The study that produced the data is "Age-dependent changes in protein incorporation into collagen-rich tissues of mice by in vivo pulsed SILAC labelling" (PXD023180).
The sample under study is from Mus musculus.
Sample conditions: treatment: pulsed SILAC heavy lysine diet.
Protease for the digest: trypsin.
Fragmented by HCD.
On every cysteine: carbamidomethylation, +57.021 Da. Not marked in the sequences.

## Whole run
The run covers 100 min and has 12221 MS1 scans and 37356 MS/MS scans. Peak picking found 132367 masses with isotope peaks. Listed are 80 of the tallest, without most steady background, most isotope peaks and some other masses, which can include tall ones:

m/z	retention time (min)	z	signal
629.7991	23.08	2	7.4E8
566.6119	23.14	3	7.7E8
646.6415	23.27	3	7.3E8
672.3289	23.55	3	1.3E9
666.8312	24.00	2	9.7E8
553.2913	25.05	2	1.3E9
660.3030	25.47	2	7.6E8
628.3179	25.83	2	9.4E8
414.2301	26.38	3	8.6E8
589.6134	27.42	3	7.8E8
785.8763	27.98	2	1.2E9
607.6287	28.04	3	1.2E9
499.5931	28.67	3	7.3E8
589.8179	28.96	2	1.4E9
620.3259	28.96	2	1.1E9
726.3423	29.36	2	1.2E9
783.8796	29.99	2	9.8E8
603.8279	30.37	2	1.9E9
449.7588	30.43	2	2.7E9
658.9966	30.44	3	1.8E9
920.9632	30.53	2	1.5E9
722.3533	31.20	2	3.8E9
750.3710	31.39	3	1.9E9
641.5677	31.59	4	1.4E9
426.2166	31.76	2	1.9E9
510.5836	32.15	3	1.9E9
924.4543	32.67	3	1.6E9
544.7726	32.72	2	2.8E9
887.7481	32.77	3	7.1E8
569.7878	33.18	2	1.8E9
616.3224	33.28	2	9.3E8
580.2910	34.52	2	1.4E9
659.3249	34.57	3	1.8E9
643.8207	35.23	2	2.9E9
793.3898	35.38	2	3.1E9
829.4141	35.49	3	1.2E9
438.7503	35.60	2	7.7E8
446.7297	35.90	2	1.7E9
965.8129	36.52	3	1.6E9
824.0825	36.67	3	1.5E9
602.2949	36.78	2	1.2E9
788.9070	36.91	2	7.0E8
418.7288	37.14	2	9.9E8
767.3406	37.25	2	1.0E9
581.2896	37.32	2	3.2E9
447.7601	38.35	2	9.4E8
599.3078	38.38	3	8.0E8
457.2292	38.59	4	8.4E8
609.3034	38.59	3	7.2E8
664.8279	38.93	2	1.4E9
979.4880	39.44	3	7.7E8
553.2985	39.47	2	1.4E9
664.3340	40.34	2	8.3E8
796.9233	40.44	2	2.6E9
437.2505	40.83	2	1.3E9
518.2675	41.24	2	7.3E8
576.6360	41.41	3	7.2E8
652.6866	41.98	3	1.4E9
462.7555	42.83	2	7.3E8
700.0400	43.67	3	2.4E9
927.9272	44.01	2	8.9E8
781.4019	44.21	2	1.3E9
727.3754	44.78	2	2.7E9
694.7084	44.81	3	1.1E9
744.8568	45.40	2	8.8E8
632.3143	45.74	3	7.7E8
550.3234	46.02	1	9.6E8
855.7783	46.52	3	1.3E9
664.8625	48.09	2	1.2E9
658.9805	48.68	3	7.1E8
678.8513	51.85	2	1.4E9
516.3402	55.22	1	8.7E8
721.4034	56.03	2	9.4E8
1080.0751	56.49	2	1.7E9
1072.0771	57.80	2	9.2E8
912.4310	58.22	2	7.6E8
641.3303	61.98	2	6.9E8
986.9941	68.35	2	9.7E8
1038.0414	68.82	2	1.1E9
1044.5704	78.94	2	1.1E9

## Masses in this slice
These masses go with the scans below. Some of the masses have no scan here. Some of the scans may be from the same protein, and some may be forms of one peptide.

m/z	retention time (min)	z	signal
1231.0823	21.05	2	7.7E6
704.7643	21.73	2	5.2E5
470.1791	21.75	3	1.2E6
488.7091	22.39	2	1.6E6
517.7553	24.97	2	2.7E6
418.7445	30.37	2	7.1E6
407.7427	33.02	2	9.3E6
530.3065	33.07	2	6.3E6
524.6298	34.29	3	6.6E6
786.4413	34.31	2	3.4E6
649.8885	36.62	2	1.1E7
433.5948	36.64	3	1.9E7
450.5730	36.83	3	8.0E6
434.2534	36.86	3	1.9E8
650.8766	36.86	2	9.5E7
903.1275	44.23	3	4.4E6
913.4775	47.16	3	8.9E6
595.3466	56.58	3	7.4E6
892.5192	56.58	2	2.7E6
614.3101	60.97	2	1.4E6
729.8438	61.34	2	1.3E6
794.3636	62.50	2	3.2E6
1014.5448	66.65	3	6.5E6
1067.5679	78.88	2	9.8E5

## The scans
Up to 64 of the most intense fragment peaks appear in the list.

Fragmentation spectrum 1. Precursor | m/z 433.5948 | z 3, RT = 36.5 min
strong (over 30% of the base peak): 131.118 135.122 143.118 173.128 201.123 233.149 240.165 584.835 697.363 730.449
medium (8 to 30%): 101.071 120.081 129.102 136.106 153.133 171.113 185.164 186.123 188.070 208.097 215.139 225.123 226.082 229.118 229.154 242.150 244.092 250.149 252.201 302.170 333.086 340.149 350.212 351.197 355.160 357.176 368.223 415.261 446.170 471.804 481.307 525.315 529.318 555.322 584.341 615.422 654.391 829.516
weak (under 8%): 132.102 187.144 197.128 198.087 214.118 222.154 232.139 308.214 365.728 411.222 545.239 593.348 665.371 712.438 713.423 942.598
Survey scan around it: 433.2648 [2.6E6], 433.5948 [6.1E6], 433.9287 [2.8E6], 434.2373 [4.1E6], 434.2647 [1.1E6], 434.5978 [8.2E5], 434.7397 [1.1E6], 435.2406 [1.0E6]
Rank 1: LQDLVDKLQVK
Assignment confidence: almost certain
Protein: Myosin-3 (Myh3, P13541)
Fragment matches: imm(Q) (101.071), y1-H2O (129.102), b2-NH3 (225.123), y2-NH3 (229.154), b2 (242.150), y5++ (308.214), b3-NH3 (340.149), b3 (357.176), y6++ (365.728), y7++ (415.261), y8++ (471.804), y9++ (529.318), y10-H2O++ (584.341), y10-NH3++ (584.835), y10++ (593.348), y5 (615.422), y6-H2O (712.438), y6-NH3 (713.423), y6 (730.449), y7 (829.516), y8 (942.598)

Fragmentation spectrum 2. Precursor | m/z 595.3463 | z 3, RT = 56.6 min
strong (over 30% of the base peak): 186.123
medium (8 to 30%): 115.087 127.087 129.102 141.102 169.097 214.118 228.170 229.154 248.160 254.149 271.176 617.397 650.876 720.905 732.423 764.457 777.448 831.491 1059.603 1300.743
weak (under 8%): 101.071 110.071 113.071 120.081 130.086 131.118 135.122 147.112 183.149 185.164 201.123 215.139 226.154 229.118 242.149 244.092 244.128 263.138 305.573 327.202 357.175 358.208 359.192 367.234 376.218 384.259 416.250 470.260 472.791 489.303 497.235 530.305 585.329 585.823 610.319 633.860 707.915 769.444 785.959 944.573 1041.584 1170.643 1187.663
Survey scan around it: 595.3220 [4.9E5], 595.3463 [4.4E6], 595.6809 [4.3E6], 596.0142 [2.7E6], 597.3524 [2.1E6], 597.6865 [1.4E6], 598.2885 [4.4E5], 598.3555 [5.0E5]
Rank 1: NVLR[Deamidated]LQDLVDKLQTK
Assignment confidence: highly likely
Protein: Myosin-4 (Myh4, Q5SX39)
Fragment matches: imm(Q) (101.071), y1-H2O (129.102), y1-NH3 (130.086), y1 (147.112), a2 (186.123), int(DL-CO) (201.123), b2 (214.118), int(DL) (229.118), int(LQ) (242.149), int(QD) (244.092), int(DK) (244.128), y2 (248.160), int(LR[Deamidated]) (271.176), b3 (327.202), int(LQD) (357.175), y3-H2O (358.208), y3-NH3 (359.192), y3 (376.218), int(LR[Deamidated]L) (384.259), y7++ (416.250), int(LQDL) (470.260), y8++ (472.791), y4 (489.303), y9++ (530.305), y10-H2O++ (585.329), y10-NH3++ (585.823), y5 (617.397), y11++ (650.876), y12-NH3++ (720.905), y6 (732.423), y13-NH3++ (777.448), y13++ (785.959), y7 (831.491), y8 (944.573), y9-H2O (1041.584), y9 (1059.603), y10-NH3 (1170.643), y10 (1187.663), y11 (1300.743)

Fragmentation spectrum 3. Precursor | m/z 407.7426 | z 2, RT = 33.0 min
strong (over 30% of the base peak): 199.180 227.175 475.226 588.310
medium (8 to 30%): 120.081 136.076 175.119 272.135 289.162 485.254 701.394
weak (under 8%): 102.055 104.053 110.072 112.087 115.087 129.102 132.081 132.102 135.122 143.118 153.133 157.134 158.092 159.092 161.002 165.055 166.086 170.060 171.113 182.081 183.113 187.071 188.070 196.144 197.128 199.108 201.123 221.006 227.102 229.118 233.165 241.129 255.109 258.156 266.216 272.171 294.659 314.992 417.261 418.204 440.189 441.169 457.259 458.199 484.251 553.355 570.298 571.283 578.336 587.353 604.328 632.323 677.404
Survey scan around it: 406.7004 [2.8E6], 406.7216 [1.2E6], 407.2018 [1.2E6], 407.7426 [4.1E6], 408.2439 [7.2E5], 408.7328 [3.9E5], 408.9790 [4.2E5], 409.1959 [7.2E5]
Rank 1: LLIGENR
Assignment confidence: almost certain
Protein: Fibulin-5 (Fbln5, Q9WVH9) (or a close relative)
Fragment matches: imm(E) (102.055), imm(R-NH3) (112.087), int(IG-CO) (143.118), y1-NH3 (158.092), int(IG) (171.113), y1 (175.119), int(GE) (187.071), a2 (199.180), b2 (227.175), y2-NH3 (272.135), y2 (289.162), y5++ (294.659), y3 (418.204), y4-NH3 (458.199), y4 (475.226), y5-H2O (570.298), y5-NH3 (571.283), y5 (588.310), y6 (701.394)

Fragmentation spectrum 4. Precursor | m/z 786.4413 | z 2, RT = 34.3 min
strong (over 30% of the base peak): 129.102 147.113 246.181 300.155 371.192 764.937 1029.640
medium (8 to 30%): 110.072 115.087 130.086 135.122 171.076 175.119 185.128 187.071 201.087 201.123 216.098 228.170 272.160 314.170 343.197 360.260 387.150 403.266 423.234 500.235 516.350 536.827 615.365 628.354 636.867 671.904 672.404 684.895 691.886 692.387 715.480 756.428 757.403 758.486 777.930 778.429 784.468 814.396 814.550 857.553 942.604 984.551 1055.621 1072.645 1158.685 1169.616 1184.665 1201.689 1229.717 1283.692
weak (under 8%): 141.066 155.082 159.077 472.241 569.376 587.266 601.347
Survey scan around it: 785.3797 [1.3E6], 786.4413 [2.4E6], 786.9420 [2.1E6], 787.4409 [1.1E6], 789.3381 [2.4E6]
Rank 1: ADIAESQVNKLR[Deamidated]VK
Assignment confidence: highly likely
Protein: Myosin-4 (Myh4, Q5SX39) (or a close relative)
Fragment matches: y1-H2O (129.102), y1-NH3 (130.086), y1 (147.113), a2 (159.077), int(IA) (185.128), b2 (187.071), int(AE) (201.087), int(SQ) (216.098), y2-H2O (228.170), y2 (246.181), a3 (272.160), b3 (300.155), int(IAE) (314.170), a4 (343.197), b4 (371.192), y3 (403.266), a5 (472.241), b5 (500.235), y4 (516.350), y9++ (536.827), b6 (587.266), y10++ (601.347), y11-NH3++ (628.354), y11++ (636.867), y12-NH3++ (684.895), y6 (758.486), precursor-NH3++ (777.930), precursor-NH3++ M+1 (778.429), b8 (814.396), y7 (857.553), y9-NH3 (1055.621), y9 (1072.645), b11 (1169.616), y10-NH3 (1184.665), y10 (1201.689)

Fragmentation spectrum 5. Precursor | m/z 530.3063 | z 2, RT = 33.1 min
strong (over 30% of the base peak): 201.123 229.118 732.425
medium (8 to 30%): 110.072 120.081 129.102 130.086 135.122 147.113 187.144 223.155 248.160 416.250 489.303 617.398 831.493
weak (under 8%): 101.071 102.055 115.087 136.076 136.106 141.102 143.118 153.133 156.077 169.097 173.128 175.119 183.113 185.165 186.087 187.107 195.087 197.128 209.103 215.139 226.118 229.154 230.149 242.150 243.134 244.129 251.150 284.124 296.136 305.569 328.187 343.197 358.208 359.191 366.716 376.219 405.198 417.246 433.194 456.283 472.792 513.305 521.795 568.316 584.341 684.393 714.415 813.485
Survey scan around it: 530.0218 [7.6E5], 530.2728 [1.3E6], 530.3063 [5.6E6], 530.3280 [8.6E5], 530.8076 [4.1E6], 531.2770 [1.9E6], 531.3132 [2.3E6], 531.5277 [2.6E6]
Against scan 2, the neutral mass is about 724.42 Da lighter. The peaks in common include that scan's y2, y3, y4, y5, y6, y7, y7++ and y8++.
Rank 1: DLVDKLQTK
Assignment confidence: almost certain
Protein: Myosin-4 (Myh4, Q5SX39)
Fragment matches: imm(Q) (101.071), y1-H2O (129.102), y1-NH3 (130.086), y1 (147.113), a2 (201.123), b2 (229.118), y2-H2O (230.149), int(LQ) (242.150), int(DK) (244.129), y2 (248.160), b3 (328.187), int(VDK) (343.197), y3-H2O (358.208), y3-NH3 (359.191), y6++ (366.716), y3 (376.219), y7++ (416.250), int(LVDK) (456.283), y8++ (472.792), y4 (489.303), precursor-NH3++ (521.795), y5 (617.398), b6 (684.393), y6-H2O (714.415), y6 (732.425), y7-H2O (813.485), y7 (831.493)

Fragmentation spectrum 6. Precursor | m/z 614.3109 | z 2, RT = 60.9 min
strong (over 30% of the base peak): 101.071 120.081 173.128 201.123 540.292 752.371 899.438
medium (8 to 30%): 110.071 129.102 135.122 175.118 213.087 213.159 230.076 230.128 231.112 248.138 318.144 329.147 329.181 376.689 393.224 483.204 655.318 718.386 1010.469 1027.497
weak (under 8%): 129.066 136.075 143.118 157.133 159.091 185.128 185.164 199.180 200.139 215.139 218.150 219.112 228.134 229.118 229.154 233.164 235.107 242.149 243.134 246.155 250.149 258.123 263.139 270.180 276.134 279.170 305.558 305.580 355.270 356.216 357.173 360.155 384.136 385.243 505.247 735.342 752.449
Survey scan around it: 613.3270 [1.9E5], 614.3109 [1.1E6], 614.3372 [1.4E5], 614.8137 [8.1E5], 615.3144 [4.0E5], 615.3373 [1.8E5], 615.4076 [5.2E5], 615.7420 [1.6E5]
Rank 1: SLQFPDFFAR
Assignment confidence: almost certain
Protein: Myeloblastin (Prtn3, Q61096)
Fragment matches: imm(Q) (101.071), imm(F) (120.081), a2 (173.128), y1 (175.118), b2 (201.123), int(PD) (213.087), int(FA) (219.112), int(LQ) (242.149), y2 (246.155), int(QF-CO) (248.138), int(QF) (276.134), b3 (329.181), int(FPD) (360.155), y6++ (376.689), y3 (393.224), y8-H2O++ (505.247), y4 (540.292), y5 (655.318), y6-NH3 (735.342), y6 (752.371), y7 (899.438), y8-NH3 (1010.469), y8 (1027.497)

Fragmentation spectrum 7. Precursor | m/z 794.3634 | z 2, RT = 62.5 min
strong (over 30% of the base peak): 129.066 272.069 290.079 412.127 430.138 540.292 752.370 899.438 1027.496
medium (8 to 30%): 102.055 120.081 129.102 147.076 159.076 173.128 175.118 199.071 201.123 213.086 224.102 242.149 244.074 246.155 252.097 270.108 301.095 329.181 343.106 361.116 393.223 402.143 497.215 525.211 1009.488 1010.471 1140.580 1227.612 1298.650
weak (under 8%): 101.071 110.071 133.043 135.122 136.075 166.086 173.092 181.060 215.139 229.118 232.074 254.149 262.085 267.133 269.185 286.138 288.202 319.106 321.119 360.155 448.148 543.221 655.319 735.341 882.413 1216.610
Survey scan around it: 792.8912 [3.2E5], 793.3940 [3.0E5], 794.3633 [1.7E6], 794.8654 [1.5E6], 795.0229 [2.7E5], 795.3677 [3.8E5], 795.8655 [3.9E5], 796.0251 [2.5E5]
Relative to scan 6, this peptide measures about 360.11 Da heavier. Shared peaks include scan 6's y1, y2, y3, y4, y5, y6, y7 and y8.
Rank 1: ECASLQFPDFFAR
Assignment confidence: almost certain
Protein: Myeloblastin (Prtn3, Q61096)
Fragment matches: imm(Q) (101.071), a1 (102.055), imm(F) (120.081), imm(C(cam)) (133.043), int(AS) (159.076), int(SL-CO) (173.128), y1 (175.118), int(SL) (201.123), int(PD) (213.086), int(CA) (232.074), int(LQ) (242.149), y2 (246.155), a2 (262.085), b2-H2O (272.069), b2 (290.079), int(CAS-H2O) (301.095), int(CAS) (319.106), int(SLQ) (329.181), b3-H2O (343.106), int(FPD) (360.155), b3 (361.116), y3 (393.223), b4-H2O (430.138), b4 (448.148), y4 (540.292), b5-H2O (543.221), y5 (655.319), y6-NH3 (735.341), y6 (752.370), y7-NH3 (882.413), y7 (899.438), y8-H2O (1009.488), y8-NH3 (1010.471), y8 (1027.496), y9 (1140.580), y10 (1227.612), y11 (1298.650)

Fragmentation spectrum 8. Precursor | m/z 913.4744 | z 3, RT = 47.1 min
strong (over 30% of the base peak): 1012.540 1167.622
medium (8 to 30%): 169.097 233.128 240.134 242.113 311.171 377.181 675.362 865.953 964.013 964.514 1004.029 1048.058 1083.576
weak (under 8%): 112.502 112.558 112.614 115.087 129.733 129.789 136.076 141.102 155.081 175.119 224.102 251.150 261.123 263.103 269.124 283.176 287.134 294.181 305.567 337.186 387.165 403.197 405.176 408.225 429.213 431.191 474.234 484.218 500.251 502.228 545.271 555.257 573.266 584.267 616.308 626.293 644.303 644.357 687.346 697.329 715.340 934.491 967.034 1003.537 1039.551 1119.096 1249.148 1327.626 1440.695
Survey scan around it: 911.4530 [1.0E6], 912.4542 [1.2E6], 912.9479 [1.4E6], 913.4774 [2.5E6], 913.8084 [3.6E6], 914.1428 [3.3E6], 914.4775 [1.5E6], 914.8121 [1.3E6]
Rank 1: SGPYPAAAPPVPASNYPTISRPLVCR
Assignment confidence: highly likely
Protein: Fibulin-5 (Fbln5, Q9WVH9)
Fragment matches: imm(Y) (136.076), int(PA-CO) (141.102), int(GP) (155.081), int(PA) (169.097), y1 (175.119), b3-H2O (224.102), int(PY-CO) (233.128), int(PAA) (240.134), b3 (242.113), int(PY) (261.123), int(PPV) (294.181), int(PAAA) (311.171), int(AAPP) (337.186), a4 (377.181), b4-H2O (387.165), int(YPAA) (403.197), b4 (405.176), int(PAAAP) (408.225), int(PYPA) (429.213), a5 (474.234), b5-H2O (484.218), int(PYPAA) (500.251), b5 (502.228), a6 (545.271), b6-H2O (555.257), b6 (573.266), a7 (616.308), b7-H2O (626.293), b7 (644.303), y5 (644.357), a8 (687.346), b8-H2O (697.329), b8 (715.340), y15++ (865.953), y17++ (964.013), y17++ M+1 (964.514), y18-H2O++ (1003.537), y18-NH3++ (1004.029), y18++ (1012.540), y19-NH3++ (1039.551), y19++ (1048.058), y20++ (1083.576), y21++ (1119.096), y22++ (1167.622), y23++ (1249.148)

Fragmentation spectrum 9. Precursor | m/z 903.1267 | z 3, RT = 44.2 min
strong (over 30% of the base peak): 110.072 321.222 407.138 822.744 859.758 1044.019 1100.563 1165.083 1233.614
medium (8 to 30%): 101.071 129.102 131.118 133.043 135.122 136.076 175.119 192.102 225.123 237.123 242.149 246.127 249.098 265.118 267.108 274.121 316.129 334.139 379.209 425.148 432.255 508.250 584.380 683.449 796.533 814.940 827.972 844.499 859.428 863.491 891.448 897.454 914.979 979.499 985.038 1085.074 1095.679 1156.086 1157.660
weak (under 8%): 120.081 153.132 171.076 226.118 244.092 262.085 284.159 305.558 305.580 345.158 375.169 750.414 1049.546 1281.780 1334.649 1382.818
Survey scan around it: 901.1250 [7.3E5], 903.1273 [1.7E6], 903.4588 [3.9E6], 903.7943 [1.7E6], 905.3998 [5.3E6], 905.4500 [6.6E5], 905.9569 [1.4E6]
Rank 1: IQHELEEAEERADIAESQVNKLR
Assignment confidence: about even
Lower-ranked matches: LQHELEEAEERADIAESQVNKLR (about even)
Protein: Myosin-4 (Myh4, Q5SX39) (or a close relative)
Fragment matches for the leading candidate: imm(Q) (101.071), imm(H) (110.072), y1 (175.119), b2-NH3 (225.123), b2 (242.149), b3 (379.209), b4 (508.250), y13++ (750.414), y14++ (814.940), y21+++ (822.744), y7 (844.499), precursor-NH3+++ (897.454), y16++ (914.979), y17++ (979.499), y18++ (1044.019), y19++ (1100.563), y20-H2O++ (1156.086), y10 (1157.660), y20++ (1165.083), y21++ (1233.614)

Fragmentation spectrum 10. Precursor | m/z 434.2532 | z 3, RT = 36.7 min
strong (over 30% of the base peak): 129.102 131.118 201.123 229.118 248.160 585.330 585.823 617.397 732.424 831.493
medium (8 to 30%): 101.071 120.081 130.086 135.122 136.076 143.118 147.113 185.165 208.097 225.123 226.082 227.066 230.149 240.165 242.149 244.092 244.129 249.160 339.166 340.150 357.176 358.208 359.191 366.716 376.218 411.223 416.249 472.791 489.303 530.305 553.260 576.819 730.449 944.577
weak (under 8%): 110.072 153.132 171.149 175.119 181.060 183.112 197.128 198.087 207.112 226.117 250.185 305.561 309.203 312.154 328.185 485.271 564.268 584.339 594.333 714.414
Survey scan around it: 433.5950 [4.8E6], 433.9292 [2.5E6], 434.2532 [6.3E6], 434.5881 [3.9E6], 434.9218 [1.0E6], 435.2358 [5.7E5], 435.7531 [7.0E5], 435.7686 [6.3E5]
Compared with scan 5, the neutral mass is about 241.14 Da heavier. The peaks in common include that scan's y3, y4, y5, y6, y6++, y7, y7++ and y8++.
Rank 1: LQDLVDKLQTK
Assignment confidence: almost certain
Protein: Myosin-4 (Myh4, Q5SX39)
Fragment matches: imm(Q) (101.071), y1-H2O (129.102), y1-NH3 (130.086), y1 (147.113), int(DL-CO) (201.123), b2-NH3 (225.123), int(DL) (229.118), y2-H2O (230.149), b2 (242.149), int(QD) (244.092), int(DK) (244.129), y2 (248.160), y5++ (309.203), int(DLV) (328.185), b3-H2O (339.166), b3-NH3 (340.150), b3 (357.176), y3-H2O (358.208), y3-NH3 (359.191), y6++ (366.716), y3 (376.218), y7++ (416.249), y8++ (472.791), int(DKLQ) (485.271), y4 (489.303), y9++ (530.305), y10-H2O++ (585.330), y10-NH3++ (585.823), y10++ (594.333), y5 (617.397), y6-H2O (714.414), y6 (732.424), y7 (831.493), y8 (944.577)

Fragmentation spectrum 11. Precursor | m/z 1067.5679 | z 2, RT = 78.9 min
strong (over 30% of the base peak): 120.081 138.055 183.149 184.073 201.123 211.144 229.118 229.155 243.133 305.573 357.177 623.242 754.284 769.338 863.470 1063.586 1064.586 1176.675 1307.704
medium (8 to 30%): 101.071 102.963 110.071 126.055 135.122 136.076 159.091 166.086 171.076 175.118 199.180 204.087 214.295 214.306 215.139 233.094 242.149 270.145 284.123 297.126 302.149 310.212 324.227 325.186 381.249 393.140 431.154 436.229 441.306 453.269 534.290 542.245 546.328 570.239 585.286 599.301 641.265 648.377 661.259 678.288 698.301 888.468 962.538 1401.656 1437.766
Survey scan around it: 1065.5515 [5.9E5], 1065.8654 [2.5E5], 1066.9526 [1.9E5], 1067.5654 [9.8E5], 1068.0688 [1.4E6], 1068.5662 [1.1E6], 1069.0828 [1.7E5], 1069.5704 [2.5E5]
Rank 1: DIQLDLEMITVNTVINFR
Assignment confidence: almost certain
Protein: Fibulin-5 (Fbln5, Q9WVH9)
Fragment matches: imm(Q) (101.071), imm(F) (120.081), y1 (175.118), a2 (201.123), b2 (229.118), b3 (357.177), y3 (436.229), b5 (585.286), y5 (648.377), y7 (863.470), y8 (962.538), y9 (1063.586), y9 M+1 (1064.586), y10 (1176.675), y11 (1307.704)

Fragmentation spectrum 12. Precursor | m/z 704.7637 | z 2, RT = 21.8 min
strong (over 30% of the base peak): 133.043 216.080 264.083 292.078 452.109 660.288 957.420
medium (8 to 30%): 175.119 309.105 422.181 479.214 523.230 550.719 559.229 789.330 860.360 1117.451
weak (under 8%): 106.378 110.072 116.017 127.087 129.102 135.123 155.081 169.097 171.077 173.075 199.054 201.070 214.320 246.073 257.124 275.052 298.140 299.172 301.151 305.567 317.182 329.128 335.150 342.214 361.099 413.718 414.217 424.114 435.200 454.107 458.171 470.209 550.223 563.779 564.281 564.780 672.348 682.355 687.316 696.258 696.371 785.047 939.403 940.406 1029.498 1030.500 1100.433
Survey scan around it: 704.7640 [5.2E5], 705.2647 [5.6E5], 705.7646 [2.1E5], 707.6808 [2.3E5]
Rank 1: CMCPAEHTSCR
Assignment confidence: almost certain
Protein: Fibulin-5 (Fbln5, Q9WVH9)
Fragment matches: imm(H) (110.072), a1 (133.043), int(PA) (169.097), y1 (175.119), a2 (264.083), b2 (292.078), int(PAE) (298.140), int(CPA) (329.128), y2 (335.150), y3 (422.181), a3 (424.114), int(PAEH) (435.200), b3 (452.109), int(CPAE) (458.171), y8-H2O++ (470.209), y8++ (479.214), y4 (523.230), y9-H2O++ (550.223), y9-NH3++ (550.719), y9++ (559.229), y5 (660.288), precursor-NH3++ (696.258), y6 (789.330), y7 (860.360), y8-H2O (939.403), y8 (957.420), y9-NH3 (1100.433), y9 (1117.451)

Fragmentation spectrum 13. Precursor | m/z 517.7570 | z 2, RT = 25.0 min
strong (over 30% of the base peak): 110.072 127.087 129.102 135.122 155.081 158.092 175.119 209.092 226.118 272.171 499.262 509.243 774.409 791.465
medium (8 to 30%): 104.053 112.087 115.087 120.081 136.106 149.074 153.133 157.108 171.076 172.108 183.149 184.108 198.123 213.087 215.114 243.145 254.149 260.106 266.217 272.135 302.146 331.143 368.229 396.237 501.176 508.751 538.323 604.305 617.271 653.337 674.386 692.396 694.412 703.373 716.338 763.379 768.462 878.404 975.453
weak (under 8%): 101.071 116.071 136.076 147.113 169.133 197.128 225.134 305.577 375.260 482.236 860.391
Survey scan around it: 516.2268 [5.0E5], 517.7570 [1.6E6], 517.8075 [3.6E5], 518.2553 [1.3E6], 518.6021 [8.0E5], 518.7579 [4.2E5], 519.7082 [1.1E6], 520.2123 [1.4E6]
Rank 1: RDMDVVSGR
Assignment confidence: almost certain
Protein: Fibulin-5 (Fbln5, Q9WVH9)
Fragment matches: imm(M) (104.053), imm(R-NH3) (112.087), y1-H2O (157.108), y1-NH3 (158.092), y1 (175.119), y2-NH3 (215.114), b2 (272.135), y3-NH3 (302.146), b4-NH3 (501.176), precursor-H2O++ (508.751), precursor-NH3++ (509.243), b5 (617.271), b6 (716.338), y7 (763.379), b8 (860.391), y8 (878.404)

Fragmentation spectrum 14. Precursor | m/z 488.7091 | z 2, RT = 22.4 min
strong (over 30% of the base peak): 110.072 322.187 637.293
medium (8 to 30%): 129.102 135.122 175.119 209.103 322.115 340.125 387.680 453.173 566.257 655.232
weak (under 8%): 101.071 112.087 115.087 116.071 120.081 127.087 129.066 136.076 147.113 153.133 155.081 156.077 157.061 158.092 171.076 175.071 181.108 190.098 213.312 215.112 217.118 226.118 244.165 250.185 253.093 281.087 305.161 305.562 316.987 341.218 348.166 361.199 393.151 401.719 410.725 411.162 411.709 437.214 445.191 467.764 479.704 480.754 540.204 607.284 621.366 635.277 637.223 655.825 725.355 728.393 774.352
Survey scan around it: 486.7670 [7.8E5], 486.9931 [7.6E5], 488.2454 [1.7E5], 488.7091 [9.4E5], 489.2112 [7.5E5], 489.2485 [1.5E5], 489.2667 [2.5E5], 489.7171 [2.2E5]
Rank 1: SDHAEDFR
Assignment confidence: almost certain
Protein: Peroxiredoxin-2 (Prdx2, Q61171)
Fragment matches: imm(H) (110.072), imm(R-NH3) (112.087), imm(F) (120.081), y1-NH3 (158.092), a2 (175.071), y1 (175.119), int(HA-CO) (181.108), int(HA) (209.103), int(DH) (253.093), y2-NH3 (305.161), b3-H2O (322.115), y2 (322.187), b3 (340.125), y6++ (387.680), b4-H2O (393.151), b4 (411.162), y3 (437.214), y7++ (445.191), int(DHAE) (453.173), precursor-H2O++ (479.704), b5 (540.204), y4 (566.257), b6-H2O (637.223), y5 (637.293), b6 (655.232), y6 (774.352)

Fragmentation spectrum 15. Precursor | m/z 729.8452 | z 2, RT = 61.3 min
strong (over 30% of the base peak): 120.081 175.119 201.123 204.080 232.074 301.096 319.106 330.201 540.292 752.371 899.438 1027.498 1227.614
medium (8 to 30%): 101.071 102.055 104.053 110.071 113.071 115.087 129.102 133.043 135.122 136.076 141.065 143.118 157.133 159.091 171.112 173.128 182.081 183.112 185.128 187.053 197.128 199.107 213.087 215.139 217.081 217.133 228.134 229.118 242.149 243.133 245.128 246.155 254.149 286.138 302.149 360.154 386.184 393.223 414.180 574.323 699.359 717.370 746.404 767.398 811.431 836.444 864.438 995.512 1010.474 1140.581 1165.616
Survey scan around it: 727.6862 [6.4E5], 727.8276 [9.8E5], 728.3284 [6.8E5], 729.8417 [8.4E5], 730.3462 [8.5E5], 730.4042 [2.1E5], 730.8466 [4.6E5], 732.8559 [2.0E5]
Compared with scan 7, the neutral mass is about 129.04 Da lighter. The peaks in common include scan 7's y2, y3, y4, y6, y7, y8, y9 and y10. Moved by the same mass: that scan's b3 to 232.074 (b2 here), b4 to 319.106 (b3 here).
Rank 1: CASLQFPDFFAR
Assignment confidence: almost certain
Protein: Myeloblastin (Prtn3, Q61096)
Fragment matches: imm(Q) (101.071), imm(F) (120.081), a1 (133.043), int(SL-CO) (173.128), y1 (175.119), int(SL-H2O) (183.112), int(SL) (201.123), a2 (204.080), int(PD) (213.087), int(FP-CO) (217.133), b2 (232.074), int(LQ) (242.149), int(FP) (245.128), y2 (246.155), b3-H2O (301.096), b3 (319.106), int(FPD) (360.154), y3 (393.223), b4-H2O (414.180), y4 (540.292), y6 (752.371), y7 (899.438), y8-NH3 (1010.474), y8 (1027.498), y9 (1140.581), y10 (1227.614)

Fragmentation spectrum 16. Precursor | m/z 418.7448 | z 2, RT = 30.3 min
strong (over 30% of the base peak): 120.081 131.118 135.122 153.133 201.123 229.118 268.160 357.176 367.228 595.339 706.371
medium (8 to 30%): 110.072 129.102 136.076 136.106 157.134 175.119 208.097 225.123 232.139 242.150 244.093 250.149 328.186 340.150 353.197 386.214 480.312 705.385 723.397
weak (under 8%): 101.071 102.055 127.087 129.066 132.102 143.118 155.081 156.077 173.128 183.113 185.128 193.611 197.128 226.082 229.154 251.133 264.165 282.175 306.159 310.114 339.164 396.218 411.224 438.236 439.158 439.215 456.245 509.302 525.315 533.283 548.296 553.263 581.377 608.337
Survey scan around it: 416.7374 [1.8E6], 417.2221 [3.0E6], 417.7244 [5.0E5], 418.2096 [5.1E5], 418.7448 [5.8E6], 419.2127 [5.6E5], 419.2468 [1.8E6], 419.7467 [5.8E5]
Against scan 1, this peptide measures about 462.29 Da lighter. Recurring here: that scan's b2 and b3. Moved by the same mass: scan 1's y5 to 153.133 (y1 here), y6 to 268.160 (y2 here), y7 to 367.228 (y3 here), y8 to 480.312 (y4 here).
Rank 1: LQDLVDK[Label:13C(6)]
Assignment confidence: almost certain
Protein: Myosin-4 (Myh4, Q5SX39) (or a close relative)
Fragment matches: imm(Q) (101.071), y1-H2O (135.122), y1-NH3 (136.106), y1 (153.133), int(DL-CO) (201.123), b2-NH3 (225.123), int(DL) (229.118), b2 (242.150), int(QD) (244.093), y2-H2O (250.149), y2-NH3 (251.133), y2 (268.160), int(DLV) (328.186), b3-H2O (339.164), b3-NH3 (340.150), y6-H2O++ (353.197), b3 (357.176), y3 (367.228), int(QDLV) (456.245), y4 (480.312), y5 (595.339), y6-H2O (705.385), y6-NH3 (706.371), y6 (723.397)

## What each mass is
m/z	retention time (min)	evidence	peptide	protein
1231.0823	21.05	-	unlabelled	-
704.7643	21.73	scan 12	CMCPAEHTSCR	Fbln5
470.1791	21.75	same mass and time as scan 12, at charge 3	CMCPAEHTSCR	Fbln5
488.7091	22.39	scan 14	SDHAEDFR	Prdx2
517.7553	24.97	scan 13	RDMDVVSGR	Fbln5
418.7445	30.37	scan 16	LQDLVDK[Label:13C(6)]	Myh4 (or a close relative)
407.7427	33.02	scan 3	LLIGENR	Fbln5 (or a close relative)
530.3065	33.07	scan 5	DLVDKLQTK	Myh4
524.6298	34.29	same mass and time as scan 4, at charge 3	ADIAESQVNKLR[Deamidated]VK	Myh4 (or a close relative)
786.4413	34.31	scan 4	ADIAESQVNKLR[Deamidated]VK	Myh4 (or a close relative)
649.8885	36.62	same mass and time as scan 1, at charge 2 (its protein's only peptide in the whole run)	LQDLVDKLQVK	Myh3 (rests on one peptide)
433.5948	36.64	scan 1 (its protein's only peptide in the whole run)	LQDLVDKLQVK	Myh3 (rests on one peptide)
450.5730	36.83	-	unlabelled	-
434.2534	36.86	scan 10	LQDLVDKLQTK	Myh4
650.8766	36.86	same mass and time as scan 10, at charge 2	LQDLVDKLQTK	Myh4
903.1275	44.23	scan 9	IQHELEEAEERADIAESQVNKLR (I or L uncertain)	Myh4 (or a close relative)
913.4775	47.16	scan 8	SGPYPAAAPPVPASNYPTISRPLVCR	Fbln5
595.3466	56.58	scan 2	NVLR[Deamidated]LQDLVDKLQTK	Myh4
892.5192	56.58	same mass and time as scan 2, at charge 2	NVLR[Deamidated]LQDLVDKLQTK	Myh4
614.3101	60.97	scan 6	SLQFPDFFAR	Prtn3
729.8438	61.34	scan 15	CASLQFPDFFAR	Prtn3
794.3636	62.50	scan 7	ECASLQFPDFFAR	Prtn3
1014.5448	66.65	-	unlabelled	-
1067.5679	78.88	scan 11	DIQLDLEMITVNTVINFR	Fbln5

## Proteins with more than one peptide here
- Scans 2, 4, 5, 9, 10 and 16: 6 peptides of Myosin-4 (Myh4, Q5SX39). These scans cover residues 1864-1878 and 1903-1927 of its 1939 residues. 3 of the peptides could also come from a close relative.
- Scans 3, 8, 11, 12 and 13: 5 peptides of Fibulin-5 (Fbln5, Q9WVH9). These scans cover residues 89-114, 325-342, 351-359 and 415-432 of its 448 residues. 1 of the peptides could also come from a close relative.
- Scans 6, 7 and 15: 3 peptides of Myeloblastin (Prtn3, Q61096). These scans cover residues 225-237 of its 254 residues.